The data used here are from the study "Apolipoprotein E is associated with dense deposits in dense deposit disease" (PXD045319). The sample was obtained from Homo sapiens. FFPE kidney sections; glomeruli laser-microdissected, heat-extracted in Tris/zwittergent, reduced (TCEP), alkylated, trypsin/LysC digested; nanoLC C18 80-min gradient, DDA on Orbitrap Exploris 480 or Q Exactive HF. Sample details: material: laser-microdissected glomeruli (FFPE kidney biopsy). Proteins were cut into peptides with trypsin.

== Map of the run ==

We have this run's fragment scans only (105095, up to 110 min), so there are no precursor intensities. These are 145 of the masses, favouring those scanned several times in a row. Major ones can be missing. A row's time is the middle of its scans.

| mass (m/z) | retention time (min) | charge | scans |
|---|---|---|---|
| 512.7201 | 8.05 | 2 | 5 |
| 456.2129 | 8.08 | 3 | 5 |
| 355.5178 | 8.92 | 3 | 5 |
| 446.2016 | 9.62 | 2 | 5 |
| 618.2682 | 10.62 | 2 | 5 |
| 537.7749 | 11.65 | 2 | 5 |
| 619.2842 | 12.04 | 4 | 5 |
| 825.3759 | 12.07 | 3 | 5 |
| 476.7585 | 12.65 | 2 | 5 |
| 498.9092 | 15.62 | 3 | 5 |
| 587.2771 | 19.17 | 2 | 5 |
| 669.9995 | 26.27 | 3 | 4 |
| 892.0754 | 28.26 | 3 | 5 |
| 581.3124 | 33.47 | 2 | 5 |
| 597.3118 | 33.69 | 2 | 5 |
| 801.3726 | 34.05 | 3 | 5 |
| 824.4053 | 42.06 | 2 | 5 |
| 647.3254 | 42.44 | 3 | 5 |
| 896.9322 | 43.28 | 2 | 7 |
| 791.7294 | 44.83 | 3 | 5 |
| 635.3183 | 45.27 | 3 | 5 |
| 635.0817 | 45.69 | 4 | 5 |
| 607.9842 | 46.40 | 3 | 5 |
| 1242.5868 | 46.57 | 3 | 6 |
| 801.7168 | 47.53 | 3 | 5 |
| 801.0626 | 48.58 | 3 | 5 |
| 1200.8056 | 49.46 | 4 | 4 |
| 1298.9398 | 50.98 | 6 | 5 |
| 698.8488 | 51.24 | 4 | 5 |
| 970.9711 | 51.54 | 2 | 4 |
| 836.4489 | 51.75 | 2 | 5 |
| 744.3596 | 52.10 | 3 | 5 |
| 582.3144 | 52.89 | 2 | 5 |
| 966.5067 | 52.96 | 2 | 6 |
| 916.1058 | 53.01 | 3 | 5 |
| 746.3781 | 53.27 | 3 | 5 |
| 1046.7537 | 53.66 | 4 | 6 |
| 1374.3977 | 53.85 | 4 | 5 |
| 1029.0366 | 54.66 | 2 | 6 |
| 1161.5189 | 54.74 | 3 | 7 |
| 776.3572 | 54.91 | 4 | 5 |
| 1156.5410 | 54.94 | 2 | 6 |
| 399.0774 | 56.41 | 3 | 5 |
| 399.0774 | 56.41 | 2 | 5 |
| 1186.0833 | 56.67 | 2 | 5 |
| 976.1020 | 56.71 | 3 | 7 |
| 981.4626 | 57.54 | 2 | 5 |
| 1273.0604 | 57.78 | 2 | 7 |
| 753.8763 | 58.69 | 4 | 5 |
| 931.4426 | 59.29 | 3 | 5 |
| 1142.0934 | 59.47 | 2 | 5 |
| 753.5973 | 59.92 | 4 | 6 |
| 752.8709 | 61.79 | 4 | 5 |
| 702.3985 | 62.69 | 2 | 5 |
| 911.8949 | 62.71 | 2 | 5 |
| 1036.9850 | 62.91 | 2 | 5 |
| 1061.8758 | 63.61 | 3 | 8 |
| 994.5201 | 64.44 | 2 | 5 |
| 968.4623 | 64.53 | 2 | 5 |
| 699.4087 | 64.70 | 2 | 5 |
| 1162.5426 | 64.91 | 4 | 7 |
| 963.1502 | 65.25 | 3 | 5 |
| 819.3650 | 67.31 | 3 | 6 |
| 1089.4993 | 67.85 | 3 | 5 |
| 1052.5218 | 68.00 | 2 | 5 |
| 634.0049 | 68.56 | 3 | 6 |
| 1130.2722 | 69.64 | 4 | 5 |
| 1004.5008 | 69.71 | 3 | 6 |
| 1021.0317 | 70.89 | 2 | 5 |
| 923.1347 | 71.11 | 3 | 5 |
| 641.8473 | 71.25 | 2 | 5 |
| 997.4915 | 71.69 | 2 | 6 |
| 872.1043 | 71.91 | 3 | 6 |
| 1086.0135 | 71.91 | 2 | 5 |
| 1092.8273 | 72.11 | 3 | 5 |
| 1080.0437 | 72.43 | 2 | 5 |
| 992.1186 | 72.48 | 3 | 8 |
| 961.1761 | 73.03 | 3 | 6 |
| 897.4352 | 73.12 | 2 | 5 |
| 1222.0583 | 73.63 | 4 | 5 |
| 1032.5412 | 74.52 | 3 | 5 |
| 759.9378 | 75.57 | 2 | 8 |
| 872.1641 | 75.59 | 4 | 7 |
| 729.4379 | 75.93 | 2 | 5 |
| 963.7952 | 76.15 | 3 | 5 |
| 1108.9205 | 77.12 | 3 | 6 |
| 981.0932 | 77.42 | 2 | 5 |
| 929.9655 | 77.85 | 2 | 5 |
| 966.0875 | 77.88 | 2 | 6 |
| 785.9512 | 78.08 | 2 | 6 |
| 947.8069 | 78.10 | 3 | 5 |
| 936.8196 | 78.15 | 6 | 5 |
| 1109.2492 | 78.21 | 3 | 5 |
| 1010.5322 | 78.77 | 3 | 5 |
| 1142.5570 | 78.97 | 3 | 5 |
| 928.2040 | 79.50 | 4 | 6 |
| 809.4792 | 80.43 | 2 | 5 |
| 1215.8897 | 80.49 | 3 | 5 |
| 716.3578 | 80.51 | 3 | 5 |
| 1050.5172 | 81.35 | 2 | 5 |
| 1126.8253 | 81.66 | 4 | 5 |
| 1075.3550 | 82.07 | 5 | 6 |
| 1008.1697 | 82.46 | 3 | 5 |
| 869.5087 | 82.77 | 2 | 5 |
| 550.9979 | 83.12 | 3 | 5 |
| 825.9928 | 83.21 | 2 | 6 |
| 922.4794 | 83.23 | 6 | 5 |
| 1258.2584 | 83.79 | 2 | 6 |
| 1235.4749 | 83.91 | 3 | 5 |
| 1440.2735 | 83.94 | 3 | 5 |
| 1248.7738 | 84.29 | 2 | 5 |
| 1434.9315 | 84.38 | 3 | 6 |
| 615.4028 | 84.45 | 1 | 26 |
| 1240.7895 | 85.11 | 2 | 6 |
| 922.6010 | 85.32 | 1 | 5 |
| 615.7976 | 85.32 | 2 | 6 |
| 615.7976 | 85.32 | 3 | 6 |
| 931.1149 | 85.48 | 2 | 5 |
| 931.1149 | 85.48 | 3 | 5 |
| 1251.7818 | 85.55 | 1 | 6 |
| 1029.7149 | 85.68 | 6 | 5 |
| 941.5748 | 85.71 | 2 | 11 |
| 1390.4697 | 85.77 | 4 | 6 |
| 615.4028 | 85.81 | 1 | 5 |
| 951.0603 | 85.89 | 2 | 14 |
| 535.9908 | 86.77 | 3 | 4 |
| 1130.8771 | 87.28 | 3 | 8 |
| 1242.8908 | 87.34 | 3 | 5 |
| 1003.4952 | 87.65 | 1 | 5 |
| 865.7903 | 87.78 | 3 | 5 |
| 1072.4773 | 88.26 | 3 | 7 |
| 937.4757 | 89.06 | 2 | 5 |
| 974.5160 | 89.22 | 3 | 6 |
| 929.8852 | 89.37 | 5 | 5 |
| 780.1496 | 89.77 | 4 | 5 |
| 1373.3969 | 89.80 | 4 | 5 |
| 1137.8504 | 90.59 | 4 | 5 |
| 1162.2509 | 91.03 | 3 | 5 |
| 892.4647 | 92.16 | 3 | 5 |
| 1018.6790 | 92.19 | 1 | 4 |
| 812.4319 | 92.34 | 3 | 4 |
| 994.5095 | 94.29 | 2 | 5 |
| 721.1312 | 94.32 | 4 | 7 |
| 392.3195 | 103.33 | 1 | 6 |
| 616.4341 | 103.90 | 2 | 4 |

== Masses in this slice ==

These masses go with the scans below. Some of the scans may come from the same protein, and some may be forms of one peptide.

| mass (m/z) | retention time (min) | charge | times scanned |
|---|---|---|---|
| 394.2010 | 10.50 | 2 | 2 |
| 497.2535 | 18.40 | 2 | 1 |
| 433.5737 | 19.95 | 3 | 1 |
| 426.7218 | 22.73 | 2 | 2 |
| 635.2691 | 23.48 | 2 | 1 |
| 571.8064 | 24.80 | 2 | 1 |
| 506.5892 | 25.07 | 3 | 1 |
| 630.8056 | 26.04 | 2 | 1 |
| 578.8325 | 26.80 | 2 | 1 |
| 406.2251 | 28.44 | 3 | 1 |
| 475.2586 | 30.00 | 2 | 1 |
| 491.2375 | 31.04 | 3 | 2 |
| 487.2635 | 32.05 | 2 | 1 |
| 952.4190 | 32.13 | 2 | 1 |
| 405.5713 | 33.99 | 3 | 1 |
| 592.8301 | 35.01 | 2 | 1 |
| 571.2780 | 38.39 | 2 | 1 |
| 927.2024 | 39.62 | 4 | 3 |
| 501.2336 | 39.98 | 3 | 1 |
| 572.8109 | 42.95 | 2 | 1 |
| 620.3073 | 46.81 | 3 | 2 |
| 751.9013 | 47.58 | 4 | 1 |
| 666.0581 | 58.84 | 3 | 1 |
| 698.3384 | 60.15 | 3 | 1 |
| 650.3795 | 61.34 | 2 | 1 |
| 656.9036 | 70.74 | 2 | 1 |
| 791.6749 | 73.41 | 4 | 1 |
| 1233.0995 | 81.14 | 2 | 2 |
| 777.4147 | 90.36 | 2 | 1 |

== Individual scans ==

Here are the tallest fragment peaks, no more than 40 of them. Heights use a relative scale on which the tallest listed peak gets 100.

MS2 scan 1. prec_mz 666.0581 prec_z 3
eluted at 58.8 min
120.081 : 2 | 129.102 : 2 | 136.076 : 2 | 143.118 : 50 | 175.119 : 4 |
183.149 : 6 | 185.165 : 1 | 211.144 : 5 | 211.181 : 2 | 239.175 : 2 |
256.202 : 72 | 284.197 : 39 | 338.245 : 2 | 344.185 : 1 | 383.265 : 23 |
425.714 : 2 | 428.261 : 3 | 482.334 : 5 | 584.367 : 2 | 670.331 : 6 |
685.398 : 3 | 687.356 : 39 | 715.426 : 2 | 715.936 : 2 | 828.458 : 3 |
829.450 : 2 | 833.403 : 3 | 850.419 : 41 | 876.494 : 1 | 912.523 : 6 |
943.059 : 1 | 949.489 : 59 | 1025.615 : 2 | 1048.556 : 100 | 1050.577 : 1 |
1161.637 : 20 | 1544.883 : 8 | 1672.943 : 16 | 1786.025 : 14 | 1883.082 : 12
Peak identities: y1 +R at 175.119; y4 +PVG at 428.261; y7 +GTV at 685.398; y10 +GGI at 912.523; y11 +I at 1025.615; y12++ +K[Methyl] at 584.367; y14++ +VY at 715.426; y15 +D at 1544.883; y16 +Q at 1672.943; y17 +L at 1786.025; y18 +P at 1883.082; b2 +LP at 211.144; b7 at 829.450; y16-NH3++ at 828.458; a2 at 183.149; imm Y at 136.076
Possible identities: {"LPLQDVYK[Methyl]IGGIGTVPVGR": "90%"}
Protein: Elongation factor 1-alpha 1 (EEF1A1, P68104) (or a close relative)

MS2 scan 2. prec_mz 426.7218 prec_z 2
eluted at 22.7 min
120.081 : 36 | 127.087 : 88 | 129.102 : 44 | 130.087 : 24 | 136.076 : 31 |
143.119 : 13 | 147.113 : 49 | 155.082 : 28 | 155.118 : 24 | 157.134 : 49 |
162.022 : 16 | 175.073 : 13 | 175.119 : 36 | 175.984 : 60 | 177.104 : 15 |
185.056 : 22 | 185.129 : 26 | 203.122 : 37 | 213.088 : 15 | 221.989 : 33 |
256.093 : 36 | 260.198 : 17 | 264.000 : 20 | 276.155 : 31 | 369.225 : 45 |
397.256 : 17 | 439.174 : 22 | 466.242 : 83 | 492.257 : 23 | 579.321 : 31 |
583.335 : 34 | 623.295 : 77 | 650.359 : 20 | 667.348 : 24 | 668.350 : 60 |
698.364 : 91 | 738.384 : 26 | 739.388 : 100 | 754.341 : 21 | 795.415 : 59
Peak identities: y1 +K at 147.113; y2 +L at 260.198; y3 +H at 397.256; y4 +W at 583.335; y5 +D at 698.364; y6 +P at 795.415; b2 +GP at 155.082; y1-H2O at 129.102; y1-NH3 at 130.087; a2 at 127.087; int(DWH) at 439.174
Possible identities: {"GPDWHLK": "99%"}
Protein: Neuroblast differentiation-associated protein AHNAK (AHNAK, Q09666)

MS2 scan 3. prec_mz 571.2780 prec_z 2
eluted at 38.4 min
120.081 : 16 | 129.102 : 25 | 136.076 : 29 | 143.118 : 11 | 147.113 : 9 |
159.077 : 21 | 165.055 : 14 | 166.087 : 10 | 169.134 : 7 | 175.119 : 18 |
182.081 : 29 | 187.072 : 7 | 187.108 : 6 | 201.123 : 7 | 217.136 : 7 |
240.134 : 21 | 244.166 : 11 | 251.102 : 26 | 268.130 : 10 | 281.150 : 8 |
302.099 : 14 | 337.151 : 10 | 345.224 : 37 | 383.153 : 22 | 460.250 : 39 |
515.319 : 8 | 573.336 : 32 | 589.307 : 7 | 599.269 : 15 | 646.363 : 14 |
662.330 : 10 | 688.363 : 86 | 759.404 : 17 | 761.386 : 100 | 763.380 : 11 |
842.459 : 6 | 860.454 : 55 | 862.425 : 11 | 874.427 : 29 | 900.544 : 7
Peak identities: none made
Possible identities: not identified

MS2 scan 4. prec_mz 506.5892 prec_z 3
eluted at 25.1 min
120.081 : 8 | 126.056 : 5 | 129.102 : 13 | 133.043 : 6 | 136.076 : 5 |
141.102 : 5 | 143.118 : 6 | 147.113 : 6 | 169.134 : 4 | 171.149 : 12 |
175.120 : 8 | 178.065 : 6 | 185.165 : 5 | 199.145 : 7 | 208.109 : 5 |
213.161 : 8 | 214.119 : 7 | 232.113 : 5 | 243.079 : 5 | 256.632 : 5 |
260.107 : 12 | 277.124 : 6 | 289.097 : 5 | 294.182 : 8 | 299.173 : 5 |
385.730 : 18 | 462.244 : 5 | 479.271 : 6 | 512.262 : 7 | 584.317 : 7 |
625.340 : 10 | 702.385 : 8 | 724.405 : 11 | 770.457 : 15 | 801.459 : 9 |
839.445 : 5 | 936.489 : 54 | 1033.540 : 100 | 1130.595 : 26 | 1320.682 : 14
Peak identities: y1 +R at 175.120; y4 +HAE at 512.262; y4++ at 256.632; y5 +L at 625.340; y6 +V at 724.405; y7 +D at 839.445; y8 +P at 936.489; y9 +P at 1033.540; y10 +P at 1130.595; b2 +VC[Carbamidomethyl] at 260.107; a2 at 232.113; int(VL-CO) at 185.165; int(VL) at 213.161; int(C[Carbamidomethyl]Q) at 289.097; imm C(cam) at 133.043
Possible identities: {"VC[Carbamidomethyl]QPPPDVLHAER": "99%"}
Protein: Complement receptor type 1 (CR1, P17927) (or a close relative)

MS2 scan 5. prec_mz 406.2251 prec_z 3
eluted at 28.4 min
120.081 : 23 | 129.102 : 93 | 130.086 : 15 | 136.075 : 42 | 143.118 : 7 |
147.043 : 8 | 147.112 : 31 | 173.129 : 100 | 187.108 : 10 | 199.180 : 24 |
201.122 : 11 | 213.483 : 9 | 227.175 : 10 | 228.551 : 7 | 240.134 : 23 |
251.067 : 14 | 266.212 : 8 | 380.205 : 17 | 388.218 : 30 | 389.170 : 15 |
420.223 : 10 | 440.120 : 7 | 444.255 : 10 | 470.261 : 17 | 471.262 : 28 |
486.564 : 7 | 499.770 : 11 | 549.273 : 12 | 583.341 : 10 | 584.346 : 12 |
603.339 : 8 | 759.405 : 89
Peak identities: y1 +K at 147.112; y3 +C[Carbamidomethyl]I at 420.223; y4 +E at 549.273; y6 +PL at 759.405; y6++ at 380.205; y7++ +K at 444.255; b2 +SL at 201.122; y1-H2O at 129.102; y1-NH3 at 130.086; y8-H2O++ at 499.770; a2 at 173.129
Possible identities: {"SLEKPLEC[Carbamidomethyl]IK": "99%"}
Protein: Thrombospondin type-1 domain-containing protein 7A (THSD7A, Q9UPZ6)

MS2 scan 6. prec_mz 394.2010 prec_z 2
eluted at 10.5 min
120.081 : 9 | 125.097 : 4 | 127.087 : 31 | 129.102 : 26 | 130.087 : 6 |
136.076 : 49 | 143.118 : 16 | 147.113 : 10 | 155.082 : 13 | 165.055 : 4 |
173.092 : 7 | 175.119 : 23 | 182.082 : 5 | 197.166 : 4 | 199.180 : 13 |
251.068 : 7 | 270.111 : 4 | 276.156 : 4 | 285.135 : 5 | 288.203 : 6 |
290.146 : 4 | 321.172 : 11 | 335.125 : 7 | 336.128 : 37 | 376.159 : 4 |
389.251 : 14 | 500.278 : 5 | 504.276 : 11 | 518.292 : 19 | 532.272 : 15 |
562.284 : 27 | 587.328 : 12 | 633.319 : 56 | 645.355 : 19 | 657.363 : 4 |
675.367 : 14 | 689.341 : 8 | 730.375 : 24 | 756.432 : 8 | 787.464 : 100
Peak identities: y1 +R at 175.119; y2 +L at 288.203; y3 +T at 389.251; y4 +E at 518.292; y5 +D at 633.319; y6 +P at 730.375; b2 +GP at 155.082; b3 +D at 270.111; y4-H2O at 500.278; a2 at 127.087
Possible identities: {"GPDETLR": "99%"}
Protein: Bifunctional phosphoribosylaminoimidazole carboxylase/phosphoribosylaminoimidazole succinocarboxamide synthetase (PAICS, P22234)

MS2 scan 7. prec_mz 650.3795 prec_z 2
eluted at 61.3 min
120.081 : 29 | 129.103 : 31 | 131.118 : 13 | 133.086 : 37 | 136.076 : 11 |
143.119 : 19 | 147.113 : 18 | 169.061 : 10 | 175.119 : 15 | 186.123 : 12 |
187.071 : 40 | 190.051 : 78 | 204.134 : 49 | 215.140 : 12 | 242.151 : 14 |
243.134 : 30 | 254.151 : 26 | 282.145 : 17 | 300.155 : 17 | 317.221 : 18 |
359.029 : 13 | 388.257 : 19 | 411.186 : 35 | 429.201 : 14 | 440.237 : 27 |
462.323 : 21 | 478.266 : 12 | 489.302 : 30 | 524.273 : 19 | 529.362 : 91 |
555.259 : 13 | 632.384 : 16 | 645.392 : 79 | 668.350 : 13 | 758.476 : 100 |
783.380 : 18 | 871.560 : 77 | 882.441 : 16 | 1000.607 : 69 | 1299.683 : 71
Peak identities: y1 +K at 147.113; y2 +G at 204.134; y3 +I at 317.221; y4 +A at 388.257; y5 +T at 489.302; y6 +K[Formyl] at 645.392; y7 +L at 758.476; y8 +L at 871.560; y9 +E at 1000.607; b2 +EG at 187.071; b3 +L at 300.155; b4 +E at 429.201; y1-H2O at 129.103; y2-H2O at 186.123; b2-H2O at 169.061; b3-H2O at 282.145; b4-H2O at 411.186; b5-H2O at 524.273; int(LE-CO) at 215.140; int(AIG) at 242.151; int(LE) at 243.134
Possible identities: {"EGLELLK[Formyl]TAIGK": "90%"}
Protein: Alpha-enolase (ENO1, P06733)

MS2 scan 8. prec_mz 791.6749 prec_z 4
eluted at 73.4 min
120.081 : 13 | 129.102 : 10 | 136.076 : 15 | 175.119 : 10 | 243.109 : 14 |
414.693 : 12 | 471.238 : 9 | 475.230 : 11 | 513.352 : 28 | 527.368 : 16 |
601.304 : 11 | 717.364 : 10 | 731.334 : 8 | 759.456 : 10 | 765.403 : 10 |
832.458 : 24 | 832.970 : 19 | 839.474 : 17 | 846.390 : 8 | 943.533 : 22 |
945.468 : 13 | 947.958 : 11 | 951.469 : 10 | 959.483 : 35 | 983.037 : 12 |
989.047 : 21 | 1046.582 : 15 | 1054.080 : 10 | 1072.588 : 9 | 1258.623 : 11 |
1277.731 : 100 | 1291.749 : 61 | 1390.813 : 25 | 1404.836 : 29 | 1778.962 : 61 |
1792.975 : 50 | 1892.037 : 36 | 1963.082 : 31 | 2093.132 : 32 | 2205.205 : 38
Peak identities: none made
Possible identities: no peptide assigned

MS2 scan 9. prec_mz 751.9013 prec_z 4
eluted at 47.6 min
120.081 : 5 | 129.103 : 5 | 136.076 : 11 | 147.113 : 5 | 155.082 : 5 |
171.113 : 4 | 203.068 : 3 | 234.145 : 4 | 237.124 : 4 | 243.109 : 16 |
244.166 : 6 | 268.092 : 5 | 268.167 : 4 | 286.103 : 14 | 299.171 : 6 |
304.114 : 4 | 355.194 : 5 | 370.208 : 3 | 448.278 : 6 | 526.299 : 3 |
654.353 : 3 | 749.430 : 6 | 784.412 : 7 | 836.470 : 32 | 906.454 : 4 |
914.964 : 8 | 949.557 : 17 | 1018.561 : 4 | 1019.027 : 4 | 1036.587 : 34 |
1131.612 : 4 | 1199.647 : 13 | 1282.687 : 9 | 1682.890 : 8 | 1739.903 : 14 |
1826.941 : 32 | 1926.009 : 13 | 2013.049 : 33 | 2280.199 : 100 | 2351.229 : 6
Peak identities: y1 +K at 147.113; y2 +P at 244.166; y16 at 1682.890; y17 +G at 1739.903; y18 +S at 1826.941; y19 +V at 1926.009; y20 +S at 2013.049; y23 +PGL at 2280.199; y24 +A at 2351.229; y24+++ at 784.412; b3 +GGQ at 243.109; b6 +IGL at 526.299; b7 +Q at 654.353; y1-H2O at 129.103; int(PG) at 155.082; int(IG) at 171.113; int(PGL) at 268.167; int(GQI) at 299.171; int(GLQA) at 370.208; imm F at 120.081
Possible identities: {"GGQIGLQAPGLSVSGPQGHLESGSGK[Methyl]VTFPK": "30%", "GGQIGLQAPGLSVSGPQGHLE[Methyl]SGSGKVTFPK": "10%"}
The peaks do not settle the modification site.
Protein: Neuroblast differentiation-associated protein AHNAK (AHNAK, Q09666), if the peptide is right

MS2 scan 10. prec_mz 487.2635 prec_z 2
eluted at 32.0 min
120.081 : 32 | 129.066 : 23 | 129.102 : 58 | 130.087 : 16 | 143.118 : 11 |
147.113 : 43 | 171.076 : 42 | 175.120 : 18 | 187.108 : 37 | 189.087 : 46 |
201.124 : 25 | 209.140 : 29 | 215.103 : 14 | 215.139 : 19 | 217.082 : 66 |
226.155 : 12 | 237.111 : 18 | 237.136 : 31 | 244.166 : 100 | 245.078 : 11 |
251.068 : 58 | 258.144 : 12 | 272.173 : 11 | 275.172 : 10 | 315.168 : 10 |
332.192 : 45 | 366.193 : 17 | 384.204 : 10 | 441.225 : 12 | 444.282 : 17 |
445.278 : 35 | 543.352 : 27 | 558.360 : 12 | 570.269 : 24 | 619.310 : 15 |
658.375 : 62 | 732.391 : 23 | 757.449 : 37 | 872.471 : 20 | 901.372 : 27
Peak identities: y1 +K at 147.113; y2 +P at 244.166; y4 +SL at 444.282; y5 +V at 543.352; y6 +D at 658.375; y7 +V at 757.449; y8 +D at 872.471; b2 +TD at 217.082; y1-H2O at 129.102; y1-NH3 at 130.087; y2-H2O at 226.155; a2 at 189.087
Possible identities: {"TDVDVSLPK": "99%"}
Protein: Neuroblast differentiation-associated protein AHNAK (AHNAK, Q09666)

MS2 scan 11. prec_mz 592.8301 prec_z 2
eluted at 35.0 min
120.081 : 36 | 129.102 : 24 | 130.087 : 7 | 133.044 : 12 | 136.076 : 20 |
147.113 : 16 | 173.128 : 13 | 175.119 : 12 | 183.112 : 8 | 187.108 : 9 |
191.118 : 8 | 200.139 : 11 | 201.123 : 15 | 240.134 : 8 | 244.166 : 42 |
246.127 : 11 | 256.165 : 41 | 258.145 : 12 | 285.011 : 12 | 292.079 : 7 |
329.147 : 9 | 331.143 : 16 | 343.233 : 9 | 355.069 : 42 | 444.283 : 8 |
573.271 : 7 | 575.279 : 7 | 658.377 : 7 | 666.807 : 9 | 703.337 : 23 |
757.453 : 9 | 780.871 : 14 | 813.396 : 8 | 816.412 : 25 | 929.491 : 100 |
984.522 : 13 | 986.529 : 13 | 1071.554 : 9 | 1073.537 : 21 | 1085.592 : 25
Peak identities: y1 +K at 147.113; y2 +P at 244.166; y4 +SL at 444.283; y6 +DV at 658.377; y7 +V at 757.453; y9 +GD at 929.491; y10 +K[Formyl] at 1085.592; b2 +VK[Formyl] at 256.165; y1-H2O at 129.102; y1-NH3 at 130.087; int(K[Formyl]GD) at 329.147
Possible identities: {"VK[Formyl]GDVDVSLPK": "90%"}
Protein: Neuroblast differentiation-associated protein AHNAK (AHNAK, Q09666)

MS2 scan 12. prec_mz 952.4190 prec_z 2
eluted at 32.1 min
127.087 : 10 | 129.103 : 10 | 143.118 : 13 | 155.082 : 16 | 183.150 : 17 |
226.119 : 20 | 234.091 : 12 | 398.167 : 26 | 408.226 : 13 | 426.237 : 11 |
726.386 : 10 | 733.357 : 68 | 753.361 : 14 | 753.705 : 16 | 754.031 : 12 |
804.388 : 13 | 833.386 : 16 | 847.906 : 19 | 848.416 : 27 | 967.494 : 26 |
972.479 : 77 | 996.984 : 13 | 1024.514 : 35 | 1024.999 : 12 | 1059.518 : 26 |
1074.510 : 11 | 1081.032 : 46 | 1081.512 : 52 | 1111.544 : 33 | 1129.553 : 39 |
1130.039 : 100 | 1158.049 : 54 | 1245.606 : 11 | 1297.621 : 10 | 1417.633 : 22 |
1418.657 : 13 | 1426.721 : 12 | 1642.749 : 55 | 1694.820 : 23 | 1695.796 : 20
Peak identities: y6 at 733.357; y7 +A at 804.388; y9 +PA at 972.479; y10 +S at 1059.518; y11 +W at 1245.606; y13 +GD at 1417.633; y15 +PQ at 1642.749; y1-H2O at 129.103; a2 at 234.091; int(PQGD) at 398.167
Possible identities: {"C[Carbamidomethyl]TPQGDWSPAAPTC[Carbamidomethyl]EVK": "90%"}
Protein: Complement receptor type 1 (CR1, P17927)

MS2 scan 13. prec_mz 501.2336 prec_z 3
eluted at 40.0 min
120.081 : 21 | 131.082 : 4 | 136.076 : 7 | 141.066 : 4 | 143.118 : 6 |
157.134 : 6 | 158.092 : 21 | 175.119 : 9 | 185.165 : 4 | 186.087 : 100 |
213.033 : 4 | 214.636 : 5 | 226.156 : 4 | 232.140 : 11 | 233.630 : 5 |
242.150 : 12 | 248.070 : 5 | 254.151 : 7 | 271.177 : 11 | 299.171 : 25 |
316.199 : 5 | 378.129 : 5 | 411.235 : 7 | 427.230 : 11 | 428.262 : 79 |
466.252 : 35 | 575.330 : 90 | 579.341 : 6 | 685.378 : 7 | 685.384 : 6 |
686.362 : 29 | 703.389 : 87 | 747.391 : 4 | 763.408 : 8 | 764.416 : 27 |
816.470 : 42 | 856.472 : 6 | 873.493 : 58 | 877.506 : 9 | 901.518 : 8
Peak identities: y1 +R at 175.119; y2 +G at 232.140; y4 +PH at 466.252; y4++ at 233.630; y5 +L at 579.341; y7 +GQ at 764.416; y8 +L at 877.506; b2 +SC[Carbamidomethyl] at 248.070; y1-NH3 at 158.092; y7-NH3 at 747.391; imm F at 120.081
Possible identities: {"SC[Carbamidomethyl]DDFLGQLPHGR": "99%"}
Protein: Complement receptor type 1 (CR1, P17927)

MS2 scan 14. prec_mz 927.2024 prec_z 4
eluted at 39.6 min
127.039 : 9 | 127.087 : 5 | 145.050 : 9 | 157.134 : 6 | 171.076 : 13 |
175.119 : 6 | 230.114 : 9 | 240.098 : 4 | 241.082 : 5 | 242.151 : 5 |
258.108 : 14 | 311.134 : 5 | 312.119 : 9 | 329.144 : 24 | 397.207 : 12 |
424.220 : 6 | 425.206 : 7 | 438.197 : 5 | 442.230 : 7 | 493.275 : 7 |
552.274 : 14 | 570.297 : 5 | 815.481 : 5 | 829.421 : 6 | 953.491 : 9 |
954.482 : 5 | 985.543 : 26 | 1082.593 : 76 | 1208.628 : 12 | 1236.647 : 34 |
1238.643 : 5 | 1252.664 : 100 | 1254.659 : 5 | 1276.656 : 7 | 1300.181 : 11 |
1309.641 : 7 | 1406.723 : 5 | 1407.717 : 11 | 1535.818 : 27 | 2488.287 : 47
Peak identities: none made
Possible identities: no confident match

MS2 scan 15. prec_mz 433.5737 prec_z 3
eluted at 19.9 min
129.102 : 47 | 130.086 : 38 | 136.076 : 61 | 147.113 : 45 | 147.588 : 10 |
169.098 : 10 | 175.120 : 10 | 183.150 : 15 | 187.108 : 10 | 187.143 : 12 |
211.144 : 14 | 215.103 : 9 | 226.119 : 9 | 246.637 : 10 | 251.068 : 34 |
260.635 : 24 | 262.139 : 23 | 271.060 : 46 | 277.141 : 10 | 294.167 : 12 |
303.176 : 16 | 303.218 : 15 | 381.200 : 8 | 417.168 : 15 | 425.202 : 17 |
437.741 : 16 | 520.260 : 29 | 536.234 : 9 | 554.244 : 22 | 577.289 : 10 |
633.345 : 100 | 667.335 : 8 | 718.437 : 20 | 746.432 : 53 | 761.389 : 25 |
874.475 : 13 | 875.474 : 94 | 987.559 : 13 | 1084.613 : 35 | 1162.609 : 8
Peak identities: y1 +R at 175.120; y2 +K at 303.218; y6 at 761.389; y6++ at 381.200; y7 +L at 874.475; y7++ at 437.741; y8 +L at 987.559; y9 +P at 1084.613; b2 +VD at 215.103; a2 at 187.108
Possible identities: {"VDPLLSQQDKR": "99%"}
Protein: Thrombospondin type-1 domain-containing protein 7A (THSD7A, Q9UPZ6)
Likely also present: HRPELIEYDK (3+, m/z 433.89): y1 at 147.113; y2 at 262.139; b2 at 294.167; y3 at 425.202; b4 at 520.260; y4 at 554.244; b5 at 633.345; y5 at 667.335; b6 at 746.432; b7 at 875.474; y9 at 1162.609

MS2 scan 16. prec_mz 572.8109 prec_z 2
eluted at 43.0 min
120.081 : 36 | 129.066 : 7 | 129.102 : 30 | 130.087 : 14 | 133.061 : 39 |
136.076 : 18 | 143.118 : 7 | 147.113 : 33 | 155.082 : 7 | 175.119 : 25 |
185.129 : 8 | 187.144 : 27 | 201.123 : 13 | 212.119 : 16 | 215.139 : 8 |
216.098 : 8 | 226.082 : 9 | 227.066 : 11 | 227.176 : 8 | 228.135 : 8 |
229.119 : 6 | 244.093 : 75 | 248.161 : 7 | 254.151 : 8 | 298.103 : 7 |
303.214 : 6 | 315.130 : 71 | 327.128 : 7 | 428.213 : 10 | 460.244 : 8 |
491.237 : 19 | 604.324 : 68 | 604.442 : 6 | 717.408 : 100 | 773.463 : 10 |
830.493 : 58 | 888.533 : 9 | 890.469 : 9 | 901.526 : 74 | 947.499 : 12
Peak identities: y1 +R at 175.119; y4 +MNA at 491.237; y5 +L at 604.324; y6 +I at 717.408; y7 +L at 830.493; y8 +A at 901.526; b2 +DQ at 244.093; b3 +A at 315.130; b4 +L at 428.213; b2-H2O at 226.082; b2-NH3 at 227.066; b3-NH3 at 298.103; a2 at 216.098; int(AL) at 185.129; int(LI) at 227.176
Possible identities: {"DQALILMNAR": "99%"}
Protein: Utrophin (UTRN, P46939)

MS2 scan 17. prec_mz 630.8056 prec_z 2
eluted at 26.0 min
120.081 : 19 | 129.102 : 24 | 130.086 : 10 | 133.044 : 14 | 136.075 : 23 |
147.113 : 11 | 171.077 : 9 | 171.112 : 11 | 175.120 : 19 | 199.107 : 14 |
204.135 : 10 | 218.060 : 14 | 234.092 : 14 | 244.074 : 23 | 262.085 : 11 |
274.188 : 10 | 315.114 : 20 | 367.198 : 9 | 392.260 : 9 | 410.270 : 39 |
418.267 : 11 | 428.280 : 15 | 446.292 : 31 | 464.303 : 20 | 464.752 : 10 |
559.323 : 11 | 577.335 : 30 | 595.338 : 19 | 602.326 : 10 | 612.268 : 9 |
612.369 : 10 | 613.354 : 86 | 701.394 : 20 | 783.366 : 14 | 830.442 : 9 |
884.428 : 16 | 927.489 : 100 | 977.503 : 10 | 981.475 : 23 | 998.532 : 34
Peak identities: y1 +R at 175.120; y5 at 602.326; y6 +V at 701.394; y7 +E at 830.442; y8 +P at 927.489; y9 +A at 998.532; b2 +C[Carbamidomethyl]T at 262.085; b2-H2O at 244.074; b3-H2O at 315.114; a1 at 133.044; a2 at 234.092
Possible identities: {"C[Carbamidomethyl]TAPEVENAIR picked at isotope +1": "99%"}
Protein: Complement receptor type 1 (CR1, P17927)

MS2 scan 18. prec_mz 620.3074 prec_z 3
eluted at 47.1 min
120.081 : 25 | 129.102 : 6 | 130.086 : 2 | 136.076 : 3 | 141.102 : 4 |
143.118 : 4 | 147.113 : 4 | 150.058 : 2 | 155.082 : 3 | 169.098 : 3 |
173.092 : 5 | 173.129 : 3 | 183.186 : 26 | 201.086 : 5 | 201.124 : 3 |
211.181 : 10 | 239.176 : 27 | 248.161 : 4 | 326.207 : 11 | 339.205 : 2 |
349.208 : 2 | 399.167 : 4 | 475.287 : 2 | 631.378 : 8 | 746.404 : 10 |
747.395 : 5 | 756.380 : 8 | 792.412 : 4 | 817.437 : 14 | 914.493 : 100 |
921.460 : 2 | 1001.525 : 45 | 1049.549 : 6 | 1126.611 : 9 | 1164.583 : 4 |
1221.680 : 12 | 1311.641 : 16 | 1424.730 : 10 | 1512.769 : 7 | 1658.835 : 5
Peak identities: none made
Possible identities: not identified

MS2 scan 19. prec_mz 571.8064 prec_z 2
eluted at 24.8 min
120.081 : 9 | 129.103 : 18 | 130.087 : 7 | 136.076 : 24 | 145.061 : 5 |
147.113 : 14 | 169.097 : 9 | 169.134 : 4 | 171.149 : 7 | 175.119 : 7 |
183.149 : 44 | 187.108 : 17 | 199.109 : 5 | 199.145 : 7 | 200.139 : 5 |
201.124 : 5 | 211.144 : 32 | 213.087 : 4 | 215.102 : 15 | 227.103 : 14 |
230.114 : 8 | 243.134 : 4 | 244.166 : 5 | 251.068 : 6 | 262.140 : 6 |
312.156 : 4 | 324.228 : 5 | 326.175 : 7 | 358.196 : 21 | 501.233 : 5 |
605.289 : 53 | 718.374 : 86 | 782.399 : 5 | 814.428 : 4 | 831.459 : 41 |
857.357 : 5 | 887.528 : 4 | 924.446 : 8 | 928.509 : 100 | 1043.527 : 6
Against scan 15, the neutral mass is about 156.10 Da lighter. Recurring here: that scan's b2. Shifted by that mass: that scan's y2 to 147.113 (y1 here), y6 to 605.289 (y5 here), y7 to 718.374 (y6 here), y8 to 831.459 (y7 here), y9 to 928.509 (y8 here).
Peak identities: y1 +K at 147.113; y2 +D at 262.140; y5 +SQQ at 605.289; y6 +L at 718.374; y7 +L at 831.459; y8 +P at 928.509; b2 +VD at 215.102; b3 +P at 312.156; y1-H2O at 129.103; y1-NH3 at 130.087; y4-NH3 at 501.233; y7-NH3 at 814.428; a2 at 187.108; int(PL-CO) at 183.149; int(LS) at 201.124; int(PL) at 211.144; int(DP) at 213.087; int(PLL) at 324.228
Possible identities: {"VDPLLSQQDK": "99%"}
Protein: Thrombospondin type-1 domain-containing protein 7A (THSD7A, Q9UPZ6)

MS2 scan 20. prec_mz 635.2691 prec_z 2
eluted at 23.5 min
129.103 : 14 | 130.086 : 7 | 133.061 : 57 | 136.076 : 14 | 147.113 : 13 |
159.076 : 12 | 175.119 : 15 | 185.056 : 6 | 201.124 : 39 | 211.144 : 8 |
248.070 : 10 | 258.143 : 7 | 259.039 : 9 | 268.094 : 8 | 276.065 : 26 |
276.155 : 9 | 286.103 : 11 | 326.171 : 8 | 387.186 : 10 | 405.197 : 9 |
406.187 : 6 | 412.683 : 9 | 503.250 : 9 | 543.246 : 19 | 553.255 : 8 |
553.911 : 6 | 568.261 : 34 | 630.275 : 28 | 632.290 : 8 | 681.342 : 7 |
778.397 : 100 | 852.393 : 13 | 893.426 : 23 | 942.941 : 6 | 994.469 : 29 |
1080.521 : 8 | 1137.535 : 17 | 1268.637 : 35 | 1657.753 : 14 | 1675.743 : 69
Peak identities: y1 +K at 147.113; y2 +E at 276.155; y3 +E at 405.197; y4 +Y at 568.261; y5 +L at 681.342; y6 +P at 778.397; y7 +D at 893.426; y8 +T at 994.469; b2 +DC[Carbamidomethyl] at 276.065; y1-H2O at 129.103; y1-NH3 at 130.086; y2-H2O at 258.143; y3-H2O at 387.186; a2 at 248.070; int(PL) at 211.144; int(DPL) at 326.171; int(PLYE) at 503.250; int(PLYEE) at 632.290; imm Y at 136.076
Possible identities: {"DC[Carbamidomethyl]TDPLYEEK": "99%"}
Protein: Thrombospondin type-1 domain-containing protein 7A (THSD7A, Q9UPZ6)

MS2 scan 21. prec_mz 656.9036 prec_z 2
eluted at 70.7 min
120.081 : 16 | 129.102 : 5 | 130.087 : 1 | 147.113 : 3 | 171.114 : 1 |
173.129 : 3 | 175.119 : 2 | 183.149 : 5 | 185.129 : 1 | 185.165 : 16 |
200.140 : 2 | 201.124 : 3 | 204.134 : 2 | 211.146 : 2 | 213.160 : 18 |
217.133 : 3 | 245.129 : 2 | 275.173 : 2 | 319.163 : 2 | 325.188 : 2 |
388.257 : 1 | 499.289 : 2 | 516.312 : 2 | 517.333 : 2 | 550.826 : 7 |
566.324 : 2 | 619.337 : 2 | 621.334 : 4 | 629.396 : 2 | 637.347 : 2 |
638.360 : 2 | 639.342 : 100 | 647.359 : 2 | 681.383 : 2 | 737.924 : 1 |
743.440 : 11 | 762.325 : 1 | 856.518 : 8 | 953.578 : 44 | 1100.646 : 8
Peak identities: y1 +K at 147.113; y3 +GA at 275.173; y4 +L at 388.257; y5 +Q at 516.312; y6 +L at 629.396; y7 +N at 743.440; y8 +L at 856.518; y9 +P at 953.578; y10 +F at 1100.646; y10++ at 550.826; b2 +VL at 213.160; y1-H2O at 129.102; y1-NH3 at 130.087; y2-H2O at 200.140; y2-NH3 at 201.124; y5-NH3 at 499.289; a2 at 185.165; int(LG) at 171.114; int(PL-CO) at 183.149; int(PL) at 211.146; int(FP-CO) at 217.133; int(FP) at 245.129; int(PLN) at 325.188; imm F at 120.081
Possible identities: {"VLFPLNLQLGAK": "99%"}
Protein: Complement receptor type 1 (CR1, P17927) (or a close relative)

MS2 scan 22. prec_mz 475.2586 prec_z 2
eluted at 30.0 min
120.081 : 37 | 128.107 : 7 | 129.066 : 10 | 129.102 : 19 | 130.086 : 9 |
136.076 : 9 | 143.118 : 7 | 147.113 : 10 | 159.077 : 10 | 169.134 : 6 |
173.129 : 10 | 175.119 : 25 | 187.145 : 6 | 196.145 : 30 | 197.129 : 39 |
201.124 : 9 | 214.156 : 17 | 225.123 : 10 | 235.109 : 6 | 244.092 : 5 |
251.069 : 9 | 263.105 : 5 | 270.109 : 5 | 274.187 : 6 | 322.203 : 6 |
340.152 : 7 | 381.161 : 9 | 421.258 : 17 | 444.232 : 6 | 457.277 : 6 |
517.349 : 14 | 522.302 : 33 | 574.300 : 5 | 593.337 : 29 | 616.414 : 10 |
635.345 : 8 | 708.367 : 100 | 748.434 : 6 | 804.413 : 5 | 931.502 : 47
Peak identities: y1 +R at 175.119; y2 +V at 274.187; y3 +F at 421.258; y4 +T at 522.302; y5 +A at 593.337; y6 +D at 708.367; b2-NH3 at 225.123; b3-NH3 at 340.152; a2 at 214.156; imm F at 120.081
Possible identities: {"QIDATFVR": "99%"}
Protein: Protein phosphatase 1 regulatory subunit 7 (PPP1R7, Q15435)

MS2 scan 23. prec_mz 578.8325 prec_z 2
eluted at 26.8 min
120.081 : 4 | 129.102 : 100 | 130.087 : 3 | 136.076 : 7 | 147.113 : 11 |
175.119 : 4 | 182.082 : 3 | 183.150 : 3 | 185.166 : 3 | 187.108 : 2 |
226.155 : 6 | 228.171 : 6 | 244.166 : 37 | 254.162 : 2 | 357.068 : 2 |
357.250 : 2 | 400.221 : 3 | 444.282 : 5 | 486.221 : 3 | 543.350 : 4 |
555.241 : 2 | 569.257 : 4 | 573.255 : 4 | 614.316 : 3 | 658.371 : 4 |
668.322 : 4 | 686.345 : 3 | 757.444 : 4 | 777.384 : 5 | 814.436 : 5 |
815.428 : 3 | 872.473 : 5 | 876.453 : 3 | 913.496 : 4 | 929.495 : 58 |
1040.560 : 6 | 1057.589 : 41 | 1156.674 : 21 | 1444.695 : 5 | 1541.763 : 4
Compared with scan 11, this peptide measures about 28.00 Da lighter. Shared peaks include that scan's y1, y2, y4, y6, y7 and y9. Shifted by that mass: scan 11's b2 to 228.171, y10 to 1057.589.
Peak identities: y1 +K at 147.113; y2 +P at 244.166; y3 +L at 357.250; y4 +S at 444.282; y5 +V at 543.350; y6 +D at 658.371; y7 +V at 757.444; y8 +D at 872.473; y9 +G at 929.495; y10 +K at 1057.589; b2 +VK at 228.171; b4 +GD at 400.221; b6 +VD at 614.316; b9 +VSL at 913.496; y1-H2O at 129.102; y1-NH3 at 130.087; y2-H2O at 226.155; y10-NH3 at 1040.560; int(VS) at 187.108
Possible identities: {"VKGDVDVSLPK": "99%"}
Protein: Neuroblast differentiation-associated protein AHNAK (AHNAK, Q09666)

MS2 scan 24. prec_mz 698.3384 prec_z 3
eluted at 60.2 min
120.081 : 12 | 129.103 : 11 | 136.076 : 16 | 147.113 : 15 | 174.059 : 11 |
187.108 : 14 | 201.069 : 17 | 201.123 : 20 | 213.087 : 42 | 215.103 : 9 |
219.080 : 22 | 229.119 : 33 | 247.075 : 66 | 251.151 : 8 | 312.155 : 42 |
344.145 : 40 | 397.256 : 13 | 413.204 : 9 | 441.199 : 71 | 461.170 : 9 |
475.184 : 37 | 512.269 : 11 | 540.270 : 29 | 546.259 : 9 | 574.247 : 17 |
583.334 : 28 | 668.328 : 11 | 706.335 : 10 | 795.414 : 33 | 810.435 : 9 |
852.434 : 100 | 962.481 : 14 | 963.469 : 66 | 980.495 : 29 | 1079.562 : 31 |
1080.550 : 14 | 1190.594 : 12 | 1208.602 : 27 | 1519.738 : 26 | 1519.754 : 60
Compared with scan 2, this peptide measures about 1240.56 Da heavier. Recurring here: that scan's y1, y3, y4 and y6.
Peak identities: y1 +K at 147.113; y3 +HL at 397.256; y4 +W at 583.334; y6 +PD at 795.414; y7 +G at 852.434; y8 +Q at 980.495; y9 +V at 1079.562; y10 +E at 1208.602; y13 +PDV at 1519.754; b2 +MD at 247.075; b4 +ID at 475.184; b5 +V at 574.247; y1-H2O at 129.103; y8-H2O at 962.481; y8-NH3 at 963.469; y10-H2O at 1190.594; a2 at 219.080; a5 at 546.259; int(DV-CO) at 187.108; int(DI-CO) at 201.123; int(PD) at 213.087; int(DV) at 215.103; int(DI) at 229.119; int(HL) at 251.151; int(DVP) at 312.155; int(DID) at 344.145; int(PDVE) at 441.199; int(PDVEV) at 540.270; int(PDVEVQ) at 668.328
Possible identities: {"MDIDVPDVEVQGPDWHLK": "99%"}
Protein: Neuroblast differentiation-associated protein AHNAK (AHNAK, Q09666)

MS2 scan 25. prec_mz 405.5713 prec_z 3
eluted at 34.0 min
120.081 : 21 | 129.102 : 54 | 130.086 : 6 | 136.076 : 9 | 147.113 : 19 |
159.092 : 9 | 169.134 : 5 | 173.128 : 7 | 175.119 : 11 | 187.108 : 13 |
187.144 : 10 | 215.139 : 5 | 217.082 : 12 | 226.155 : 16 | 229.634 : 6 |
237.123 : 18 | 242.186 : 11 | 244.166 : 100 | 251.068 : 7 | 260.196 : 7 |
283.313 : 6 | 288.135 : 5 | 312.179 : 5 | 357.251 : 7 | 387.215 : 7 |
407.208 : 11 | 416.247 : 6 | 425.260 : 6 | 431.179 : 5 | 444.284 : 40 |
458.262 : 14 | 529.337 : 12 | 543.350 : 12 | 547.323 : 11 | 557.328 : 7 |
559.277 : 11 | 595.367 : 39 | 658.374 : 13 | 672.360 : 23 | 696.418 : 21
Against scan 10, the neutral mass is about 241.18 Da heavier. The peaks in common include that scan's y1, y2, y4, y5 and y6. Moved by the same mass: that scan's b2 to 458.262 (b4 here).
Peak identities: y1 +K at 147.113; y2 +P at 244.166; y3 +L at 357.251; y4 +S at 444.284; y5 +V at 543.350; y6 +D at 658.374; b2 +LK at 242.186; b4 +TD at 458.262; b4++ at 229.634; b5 +V at 557.328; b6 +D at 672.360; y1-H2O at 129.102; y1-NH3 at 130.086; y2-H2O at 226.155; a5 at 529.337; int(VS) at 187.108; int(TD) at 217.082; int(TDVD) at 431.179
Possible identities: {"LKTDVDVSLPK": "99%"}
Protein: Neuroblast differentiation-associated protein AHNAK (AHNAK, Q09666)

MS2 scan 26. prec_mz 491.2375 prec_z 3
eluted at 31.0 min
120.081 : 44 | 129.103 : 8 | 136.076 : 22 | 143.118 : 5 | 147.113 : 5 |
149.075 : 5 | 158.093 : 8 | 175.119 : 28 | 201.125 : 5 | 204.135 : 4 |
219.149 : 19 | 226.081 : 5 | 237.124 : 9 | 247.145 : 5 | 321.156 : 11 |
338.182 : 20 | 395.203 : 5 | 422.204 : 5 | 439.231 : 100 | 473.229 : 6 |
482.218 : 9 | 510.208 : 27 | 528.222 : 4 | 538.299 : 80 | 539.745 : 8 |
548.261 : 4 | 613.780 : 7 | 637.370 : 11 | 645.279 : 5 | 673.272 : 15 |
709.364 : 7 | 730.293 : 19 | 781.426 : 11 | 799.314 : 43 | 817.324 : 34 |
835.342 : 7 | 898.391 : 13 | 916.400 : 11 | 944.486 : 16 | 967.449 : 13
Peak identities: y1 +R at 175.119; y2 +Y at 338.182; y3 +T at 439.231; y4 +V at 538.299; y5 +V at 637.370; y7 +GS at 781.426; y8 +Y at 944.486; b4 at 528.222; b7 +YGS at 835.342; y1-NH3 at 158.093; y2-NH3 at 321.156; y3-NH3 at 422.204; b2-H2O at 226.081; b4-H2O at 510.208; b5-H2O at 673.272; b6-H2O at 730.293; b7-H2O at 817.324; b8-H2O at 916.400; int(VT) at 201.125; imm F at 120.081; imm Y at 136.076
Possible identities: {"ENFHYGSVVTYR": "99%"}
Protein: Complement receptor type 1 (CR1, P17927)

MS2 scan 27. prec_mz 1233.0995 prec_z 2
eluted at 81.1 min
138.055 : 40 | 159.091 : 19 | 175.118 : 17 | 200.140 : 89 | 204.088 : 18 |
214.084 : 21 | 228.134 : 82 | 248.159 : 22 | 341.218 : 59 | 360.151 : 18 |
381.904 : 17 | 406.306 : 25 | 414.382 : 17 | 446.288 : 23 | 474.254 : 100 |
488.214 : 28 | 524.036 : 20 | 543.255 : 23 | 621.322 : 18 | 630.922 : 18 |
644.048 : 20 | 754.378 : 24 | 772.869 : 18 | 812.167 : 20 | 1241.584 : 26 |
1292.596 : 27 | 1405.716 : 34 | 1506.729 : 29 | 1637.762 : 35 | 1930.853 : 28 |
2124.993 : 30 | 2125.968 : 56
Peak identities: y2 +TK at 248.159; y4 +PE at 474.254; y5 +F at 621.322; y11 at 1292.596; y13 +TI at 1506.729; y14 +M at 1637.762; b2 +NL at 228.134; b3 +I at 341.218; a2 at 200.140; int(PFDQ) at 488.214
Possible identities: {"NLIPFDQMTIEDLNEAFPETK": "90%"}
Protein: ATP synthase peripheral stalk subunit d, mitochondrial (ATP5PD, O75947)

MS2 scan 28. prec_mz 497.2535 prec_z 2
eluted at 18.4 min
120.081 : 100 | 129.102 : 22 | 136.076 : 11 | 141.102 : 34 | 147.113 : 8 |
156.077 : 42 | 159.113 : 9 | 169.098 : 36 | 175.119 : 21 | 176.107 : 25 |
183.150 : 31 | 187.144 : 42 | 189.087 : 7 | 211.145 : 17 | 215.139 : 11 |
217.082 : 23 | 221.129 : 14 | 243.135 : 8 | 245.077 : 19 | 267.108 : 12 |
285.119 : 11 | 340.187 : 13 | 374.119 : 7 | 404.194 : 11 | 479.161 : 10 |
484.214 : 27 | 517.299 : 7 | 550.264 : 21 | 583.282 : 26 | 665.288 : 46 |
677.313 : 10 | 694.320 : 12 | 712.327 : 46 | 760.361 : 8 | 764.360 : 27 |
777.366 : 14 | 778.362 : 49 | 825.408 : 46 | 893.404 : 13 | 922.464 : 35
Peak identities: y1 +H at 156.077; y2 +E at 285.119; y4 +AQ at 484.214; y5 +V at 583.282; y6 +E at 712.327; y7 +L at 825.408; y8 +P at 922.464; b2 +AP at 169.098; y2-H2O at 267.108; y6-H2O at 694.320; a2 at 141.102; int(PLE) at 340.187
Possible identities: {"APLEVAQEH": "99%"}
Protein: Pyridoxal phosphate homeostasis protein (PLPBP, O94903)

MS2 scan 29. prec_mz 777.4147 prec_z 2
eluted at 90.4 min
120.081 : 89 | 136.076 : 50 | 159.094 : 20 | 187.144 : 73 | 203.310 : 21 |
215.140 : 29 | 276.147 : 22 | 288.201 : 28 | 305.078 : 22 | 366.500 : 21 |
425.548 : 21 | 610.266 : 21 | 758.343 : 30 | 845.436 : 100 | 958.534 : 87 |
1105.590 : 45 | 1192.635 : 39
Peak identities: y2 +LR at 288.201; y7 at 845.436; y8 +L at 958.534; y9 +F at 1105.590; y10 +S at 1192.635; b2 +TL at 215.140; a2 at 187.144; imm F at 120.081
Possible identities: {"TLFSFLGEIEELR": "99%"}
Protein: Isoform 2 of Splicing regulatory glutamine/lysine-rich protein 1 (SREK1, Q8WXA9-2)

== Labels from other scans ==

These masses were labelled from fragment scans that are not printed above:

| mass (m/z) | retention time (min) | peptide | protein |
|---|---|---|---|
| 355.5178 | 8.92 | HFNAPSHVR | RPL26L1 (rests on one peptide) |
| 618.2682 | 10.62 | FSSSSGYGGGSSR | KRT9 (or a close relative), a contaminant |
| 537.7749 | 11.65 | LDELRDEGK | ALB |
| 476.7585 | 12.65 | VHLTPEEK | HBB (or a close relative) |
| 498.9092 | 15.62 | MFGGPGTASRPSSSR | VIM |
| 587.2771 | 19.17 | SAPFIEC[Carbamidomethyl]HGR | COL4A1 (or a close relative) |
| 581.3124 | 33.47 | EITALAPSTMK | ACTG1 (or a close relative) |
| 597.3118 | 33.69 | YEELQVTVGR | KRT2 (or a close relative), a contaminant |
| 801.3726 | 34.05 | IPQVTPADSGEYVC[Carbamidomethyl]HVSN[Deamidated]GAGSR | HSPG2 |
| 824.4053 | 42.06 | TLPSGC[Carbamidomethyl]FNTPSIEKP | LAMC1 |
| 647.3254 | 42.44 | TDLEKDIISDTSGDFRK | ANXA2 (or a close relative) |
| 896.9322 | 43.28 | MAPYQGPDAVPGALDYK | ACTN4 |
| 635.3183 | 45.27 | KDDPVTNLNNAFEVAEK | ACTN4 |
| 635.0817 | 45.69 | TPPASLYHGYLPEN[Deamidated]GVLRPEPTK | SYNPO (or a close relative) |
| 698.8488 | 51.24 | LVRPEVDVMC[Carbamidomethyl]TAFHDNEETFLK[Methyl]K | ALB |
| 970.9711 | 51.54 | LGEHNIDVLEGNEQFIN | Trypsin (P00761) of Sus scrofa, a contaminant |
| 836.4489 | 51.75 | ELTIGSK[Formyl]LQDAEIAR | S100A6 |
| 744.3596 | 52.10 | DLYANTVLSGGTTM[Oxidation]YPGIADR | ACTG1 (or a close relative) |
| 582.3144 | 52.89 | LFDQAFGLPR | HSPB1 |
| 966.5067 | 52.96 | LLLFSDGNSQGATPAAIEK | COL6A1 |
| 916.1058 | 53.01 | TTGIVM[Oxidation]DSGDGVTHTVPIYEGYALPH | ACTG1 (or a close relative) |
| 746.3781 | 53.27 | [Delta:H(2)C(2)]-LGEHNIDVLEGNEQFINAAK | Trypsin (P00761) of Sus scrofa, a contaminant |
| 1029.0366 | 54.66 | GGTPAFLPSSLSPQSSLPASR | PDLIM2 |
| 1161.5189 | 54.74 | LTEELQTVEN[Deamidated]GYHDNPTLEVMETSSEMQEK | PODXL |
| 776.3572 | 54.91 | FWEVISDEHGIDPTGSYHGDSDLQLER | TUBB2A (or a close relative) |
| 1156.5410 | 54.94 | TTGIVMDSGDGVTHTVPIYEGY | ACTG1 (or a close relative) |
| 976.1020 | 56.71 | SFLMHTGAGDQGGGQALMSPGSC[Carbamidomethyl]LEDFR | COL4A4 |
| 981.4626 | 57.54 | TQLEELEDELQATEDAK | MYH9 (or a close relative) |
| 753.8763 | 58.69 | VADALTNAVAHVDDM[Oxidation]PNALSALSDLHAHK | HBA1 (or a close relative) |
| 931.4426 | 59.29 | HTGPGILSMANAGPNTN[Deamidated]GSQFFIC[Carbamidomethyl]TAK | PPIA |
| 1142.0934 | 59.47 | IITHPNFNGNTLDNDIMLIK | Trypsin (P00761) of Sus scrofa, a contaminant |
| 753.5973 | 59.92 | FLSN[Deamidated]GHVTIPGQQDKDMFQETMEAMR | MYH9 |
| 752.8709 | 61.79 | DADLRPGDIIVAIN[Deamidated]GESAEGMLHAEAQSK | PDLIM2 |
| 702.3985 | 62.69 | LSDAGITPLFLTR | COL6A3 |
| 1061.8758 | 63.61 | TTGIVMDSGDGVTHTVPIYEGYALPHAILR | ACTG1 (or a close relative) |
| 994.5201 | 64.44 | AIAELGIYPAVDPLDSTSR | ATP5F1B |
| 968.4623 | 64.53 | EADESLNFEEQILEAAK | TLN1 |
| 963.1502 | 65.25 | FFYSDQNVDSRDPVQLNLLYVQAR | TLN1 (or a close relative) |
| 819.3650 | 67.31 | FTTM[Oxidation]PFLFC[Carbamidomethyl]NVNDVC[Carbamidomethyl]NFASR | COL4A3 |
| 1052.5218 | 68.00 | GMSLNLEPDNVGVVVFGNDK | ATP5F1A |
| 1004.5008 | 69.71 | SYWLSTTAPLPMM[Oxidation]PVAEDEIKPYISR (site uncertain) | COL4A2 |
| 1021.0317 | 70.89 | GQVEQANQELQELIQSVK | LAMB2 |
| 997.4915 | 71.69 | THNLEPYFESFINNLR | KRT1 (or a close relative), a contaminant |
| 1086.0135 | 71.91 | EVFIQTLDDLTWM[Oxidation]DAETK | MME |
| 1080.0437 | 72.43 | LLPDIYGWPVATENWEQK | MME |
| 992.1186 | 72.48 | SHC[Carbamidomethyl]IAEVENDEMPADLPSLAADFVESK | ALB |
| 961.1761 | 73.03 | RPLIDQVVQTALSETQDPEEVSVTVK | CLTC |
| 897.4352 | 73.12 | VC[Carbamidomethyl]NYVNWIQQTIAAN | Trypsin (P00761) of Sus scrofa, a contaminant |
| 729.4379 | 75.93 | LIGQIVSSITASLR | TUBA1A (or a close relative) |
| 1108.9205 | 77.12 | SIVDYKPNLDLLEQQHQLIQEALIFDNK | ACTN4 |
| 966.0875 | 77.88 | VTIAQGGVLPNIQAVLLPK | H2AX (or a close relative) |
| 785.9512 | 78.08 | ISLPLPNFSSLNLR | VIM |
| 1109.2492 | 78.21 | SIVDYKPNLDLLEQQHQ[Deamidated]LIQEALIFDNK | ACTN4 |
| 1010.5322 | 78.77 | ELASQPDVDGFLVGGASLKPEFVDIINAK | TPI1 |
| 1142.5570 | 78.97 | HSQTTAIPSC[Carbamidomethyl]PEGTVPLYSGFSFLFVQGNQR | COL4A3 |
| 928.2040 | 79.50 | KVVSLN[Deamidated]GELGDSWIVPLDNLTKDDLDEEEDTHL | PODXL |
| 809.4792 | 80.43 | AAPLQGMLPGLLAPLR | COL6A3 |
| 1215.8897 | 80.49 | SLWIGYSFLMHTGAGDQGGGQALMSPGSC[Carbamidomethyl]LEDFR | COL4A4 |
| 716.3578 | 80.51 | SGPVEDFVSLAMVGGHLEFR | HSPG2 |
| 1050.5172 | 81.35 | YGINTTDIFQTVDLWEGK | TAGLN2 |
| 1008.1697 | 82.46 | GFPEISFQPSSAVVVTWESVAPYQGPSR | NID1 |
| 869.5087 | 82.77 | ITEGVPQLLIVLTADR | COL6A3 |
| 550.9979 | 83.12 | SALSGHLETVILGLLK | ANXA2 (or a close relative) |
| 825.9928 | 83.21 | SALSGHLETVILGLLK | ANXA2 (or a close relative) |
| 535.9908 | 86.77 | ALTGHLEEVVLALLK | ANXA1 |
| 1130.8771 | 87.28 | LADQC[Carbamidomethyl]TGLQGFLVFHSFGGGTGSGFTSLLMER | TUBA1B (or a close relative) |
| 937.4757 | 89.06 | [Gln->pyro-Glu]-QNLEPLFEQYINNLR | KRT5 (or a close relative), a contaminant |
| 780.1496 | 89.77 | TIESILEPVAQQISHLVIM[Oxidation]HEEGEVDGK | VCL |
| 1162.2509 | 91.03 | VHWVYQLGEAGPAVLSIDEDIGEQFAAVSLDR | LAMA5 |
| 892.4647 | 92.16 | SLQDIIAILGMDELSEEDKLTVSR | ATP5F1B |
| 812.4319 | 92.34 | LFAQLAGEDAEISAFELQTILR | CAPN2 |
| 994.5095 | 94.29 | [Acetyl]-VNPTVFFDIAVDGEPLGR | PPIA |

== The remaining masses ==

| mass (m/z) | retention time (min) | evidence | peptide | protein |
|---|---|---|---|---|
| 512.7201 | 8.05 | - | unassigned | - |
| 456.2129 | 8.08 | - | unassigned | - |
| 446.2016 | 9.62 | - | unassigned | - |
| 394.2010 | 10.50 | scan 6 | GPDETLR | PAICS |
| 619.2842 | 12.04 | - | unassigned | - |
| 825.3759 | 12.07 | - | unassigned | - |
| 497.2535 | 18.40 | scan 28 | APLEVAQEH | PLPBP |
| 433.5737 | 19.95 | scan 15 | VDPLLSQQDKR | THSD7A |
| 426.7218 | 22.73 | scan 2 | GPDWHLK | AHNAK |
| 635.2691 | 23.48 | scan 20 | DC[Carbamidomethyl]TDPLYEEK | THSD7A |
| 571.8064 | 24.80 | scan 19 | VDPLLSQQDK | THSD7A |
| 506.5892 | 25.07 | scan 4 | VC[Carbamidomethyl]QPPPDVLHAER | CR1 (or a close relative) |
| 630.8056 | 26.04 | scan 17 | C[Carbamidomethyl]TAPEVENAIR picked at isotope +1 | CR1 |
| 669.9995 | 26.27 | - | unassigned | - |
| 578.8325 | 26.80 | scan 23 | VKGDVDVSLPK | AHNAK |
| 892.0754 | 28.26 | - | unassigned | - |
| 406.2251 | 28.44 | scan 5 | SLEKPLEC[Carbamidomethyl]IK | THSD7A |
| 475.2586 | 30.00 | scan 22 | QIDATFVR | PPP1R7 |
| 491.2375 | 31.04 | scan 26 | ENFHYGSVVTYR | CR1 |
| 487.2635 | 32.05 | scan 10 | TDVDVSLPK | AHNAK |
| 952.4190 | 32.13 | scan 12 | C[Carbamidomethyl]TPQGDWSPAAPTC[Carbamidomethyl]EVK | CR1 |
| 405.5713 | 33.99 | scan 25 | LKTDVDVSLPK | AHNAK |
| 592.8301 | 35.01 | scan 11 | VK[Formyl]GDVDVSLPK | AHNAK |
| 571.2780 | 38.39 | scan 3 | unassigned | - |
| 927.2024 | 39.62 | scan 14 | unassigned | - |
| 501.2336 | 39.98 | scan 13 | SC[Carbamidomethyl]DDFLGQLPHGR | CR1 |
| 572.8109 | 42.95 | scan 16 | DQALILMNAR | UTRN |
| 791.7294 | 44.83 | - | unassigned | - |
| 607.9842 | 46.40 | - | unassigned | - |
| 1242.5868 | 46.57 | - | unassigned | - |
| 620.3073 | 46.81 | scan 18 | unassigned | - |
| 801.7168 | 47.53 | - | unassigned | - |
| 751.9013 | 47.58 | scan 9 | GGQIGLQAPGLSVSGPQGHLESGSGK[Methyl]VTFPK (only a guess) | AHNAK, if the peptide is right |
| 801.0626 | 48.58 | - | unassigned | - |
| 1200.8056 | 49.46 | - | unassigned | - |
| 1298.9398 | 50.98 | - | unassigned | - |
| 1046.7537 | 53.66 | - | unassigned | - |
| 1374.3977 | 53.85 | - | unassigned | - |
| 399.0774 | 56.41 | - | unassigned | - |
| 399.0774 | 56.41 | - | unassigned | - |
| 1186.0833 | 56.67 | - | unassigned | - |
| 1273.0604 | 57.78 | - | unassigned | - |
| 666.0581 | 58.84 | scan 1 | LPLQDVYK[Methyl]IGGIGTVPVGR | EEF1A1 (or a close relative) |
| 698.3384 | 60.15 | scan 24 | MDIDVPDVEVQGPDWHLK | AHNAK |
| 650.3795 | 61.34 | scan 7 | EGLELLK[Formyl]TAIGK | ENO1 |
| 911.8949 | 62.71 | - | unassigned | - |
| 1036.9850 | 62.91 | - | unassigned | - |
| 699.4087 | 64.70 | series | likely an ethoxylated polymer, in a series 44.026 Da apart in neutral mass | - |
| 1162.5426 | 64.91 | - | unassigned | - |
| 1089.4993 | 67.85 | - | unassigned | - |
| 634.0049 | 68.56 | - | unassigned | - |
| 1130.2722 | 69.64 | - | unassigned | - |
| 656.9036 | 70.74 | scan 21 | VLFPLNLQLGAK | CR1 (or a close relative) |
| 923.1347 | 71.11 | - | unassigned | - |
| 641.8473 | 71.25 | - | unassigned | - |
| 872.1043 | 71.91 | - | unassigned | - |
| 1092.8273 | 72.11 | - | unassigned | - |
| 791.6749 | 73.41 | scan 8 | unassigned | - |
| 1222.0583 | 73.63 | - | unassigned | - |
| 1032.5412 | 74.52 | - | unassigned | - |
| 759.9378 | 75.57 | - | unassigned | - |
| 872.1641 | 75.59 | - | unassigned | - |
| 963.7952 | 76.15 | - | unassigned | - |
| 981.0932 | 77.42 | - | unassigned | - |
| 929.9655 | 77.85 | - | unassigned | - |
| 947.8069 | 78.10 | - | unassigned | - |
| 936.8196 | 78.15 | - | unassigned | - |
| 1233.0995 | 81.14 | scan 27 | NLIPFDQMTIEDLNEAFPETK | ATP5PD |
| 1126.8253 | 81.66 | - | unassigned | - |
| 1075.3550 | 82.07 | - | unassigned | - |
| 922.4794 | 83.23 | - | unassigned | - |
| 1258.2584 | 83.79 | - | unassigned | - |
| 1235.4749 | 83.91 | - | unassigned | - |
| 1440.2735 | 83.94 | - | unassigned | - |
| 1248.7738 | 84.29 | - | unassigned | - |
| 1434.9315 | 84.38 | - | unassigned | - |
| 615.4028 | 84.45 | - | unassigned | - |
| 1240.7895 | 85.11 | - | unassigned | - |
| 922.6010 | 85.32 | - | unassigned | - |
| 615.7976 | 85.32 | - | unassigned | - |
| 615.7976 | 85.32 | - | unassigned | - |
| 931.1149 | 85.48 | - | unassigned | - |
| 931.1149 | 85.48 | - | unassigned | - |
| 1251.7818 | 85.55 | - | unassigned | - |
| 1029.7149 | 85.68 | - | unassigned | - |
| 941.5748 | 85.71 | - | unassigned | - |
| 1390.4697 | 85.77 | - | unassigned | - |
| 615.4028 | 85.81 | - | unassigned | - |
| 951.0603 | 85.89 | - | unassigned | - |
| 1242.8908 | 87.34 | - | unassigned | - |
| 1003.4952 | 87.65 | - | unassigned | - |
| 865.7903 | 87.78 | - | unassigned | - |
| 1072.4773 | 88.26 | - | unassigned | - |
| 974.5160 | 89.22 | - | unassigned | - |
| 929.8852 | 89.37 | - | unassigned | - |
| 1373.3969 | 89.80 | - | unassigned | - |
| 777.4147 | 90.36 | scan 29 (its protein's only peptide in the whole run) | TLFSFLGEIEELR | SREK1 (rests on one peptide) |
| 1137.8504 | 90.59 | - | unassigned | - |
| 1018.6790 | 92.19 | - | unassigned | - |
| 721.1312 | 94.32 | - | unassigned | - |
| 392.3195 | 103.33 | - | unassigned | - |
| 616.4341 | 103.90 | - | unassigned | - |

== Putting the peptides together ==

- Scans 2, 10, 11, 23, 24 and 25: 5 peptides of Neuroblast differentiation-associated protein AHNAK (AHNAK, Q09666). These scans cover residues 742-748, 859-876, 1593-1603 and 2131-2141 of its 5890 residues. Scan 9 may belong here too.
- Scans 4, 12, 13, 17, 21 and 26: 6 peptides of Complement receptor type 1 (CR1, P17927). These scans cover residues 183-194, 296-308, 340-356, 1257-1281 and 1591-1601 of its 2039 residues. 2 of the peptides could also come from a close relative.
- Scans 5, 15, 19 and 20: 4 peptides of Thrombospondin type-1 domain-containing protein 7A (THSD7A, Q9UPZ6). These scans cover residues 139-148, 437-447 and 813-822 of its 1657 residues.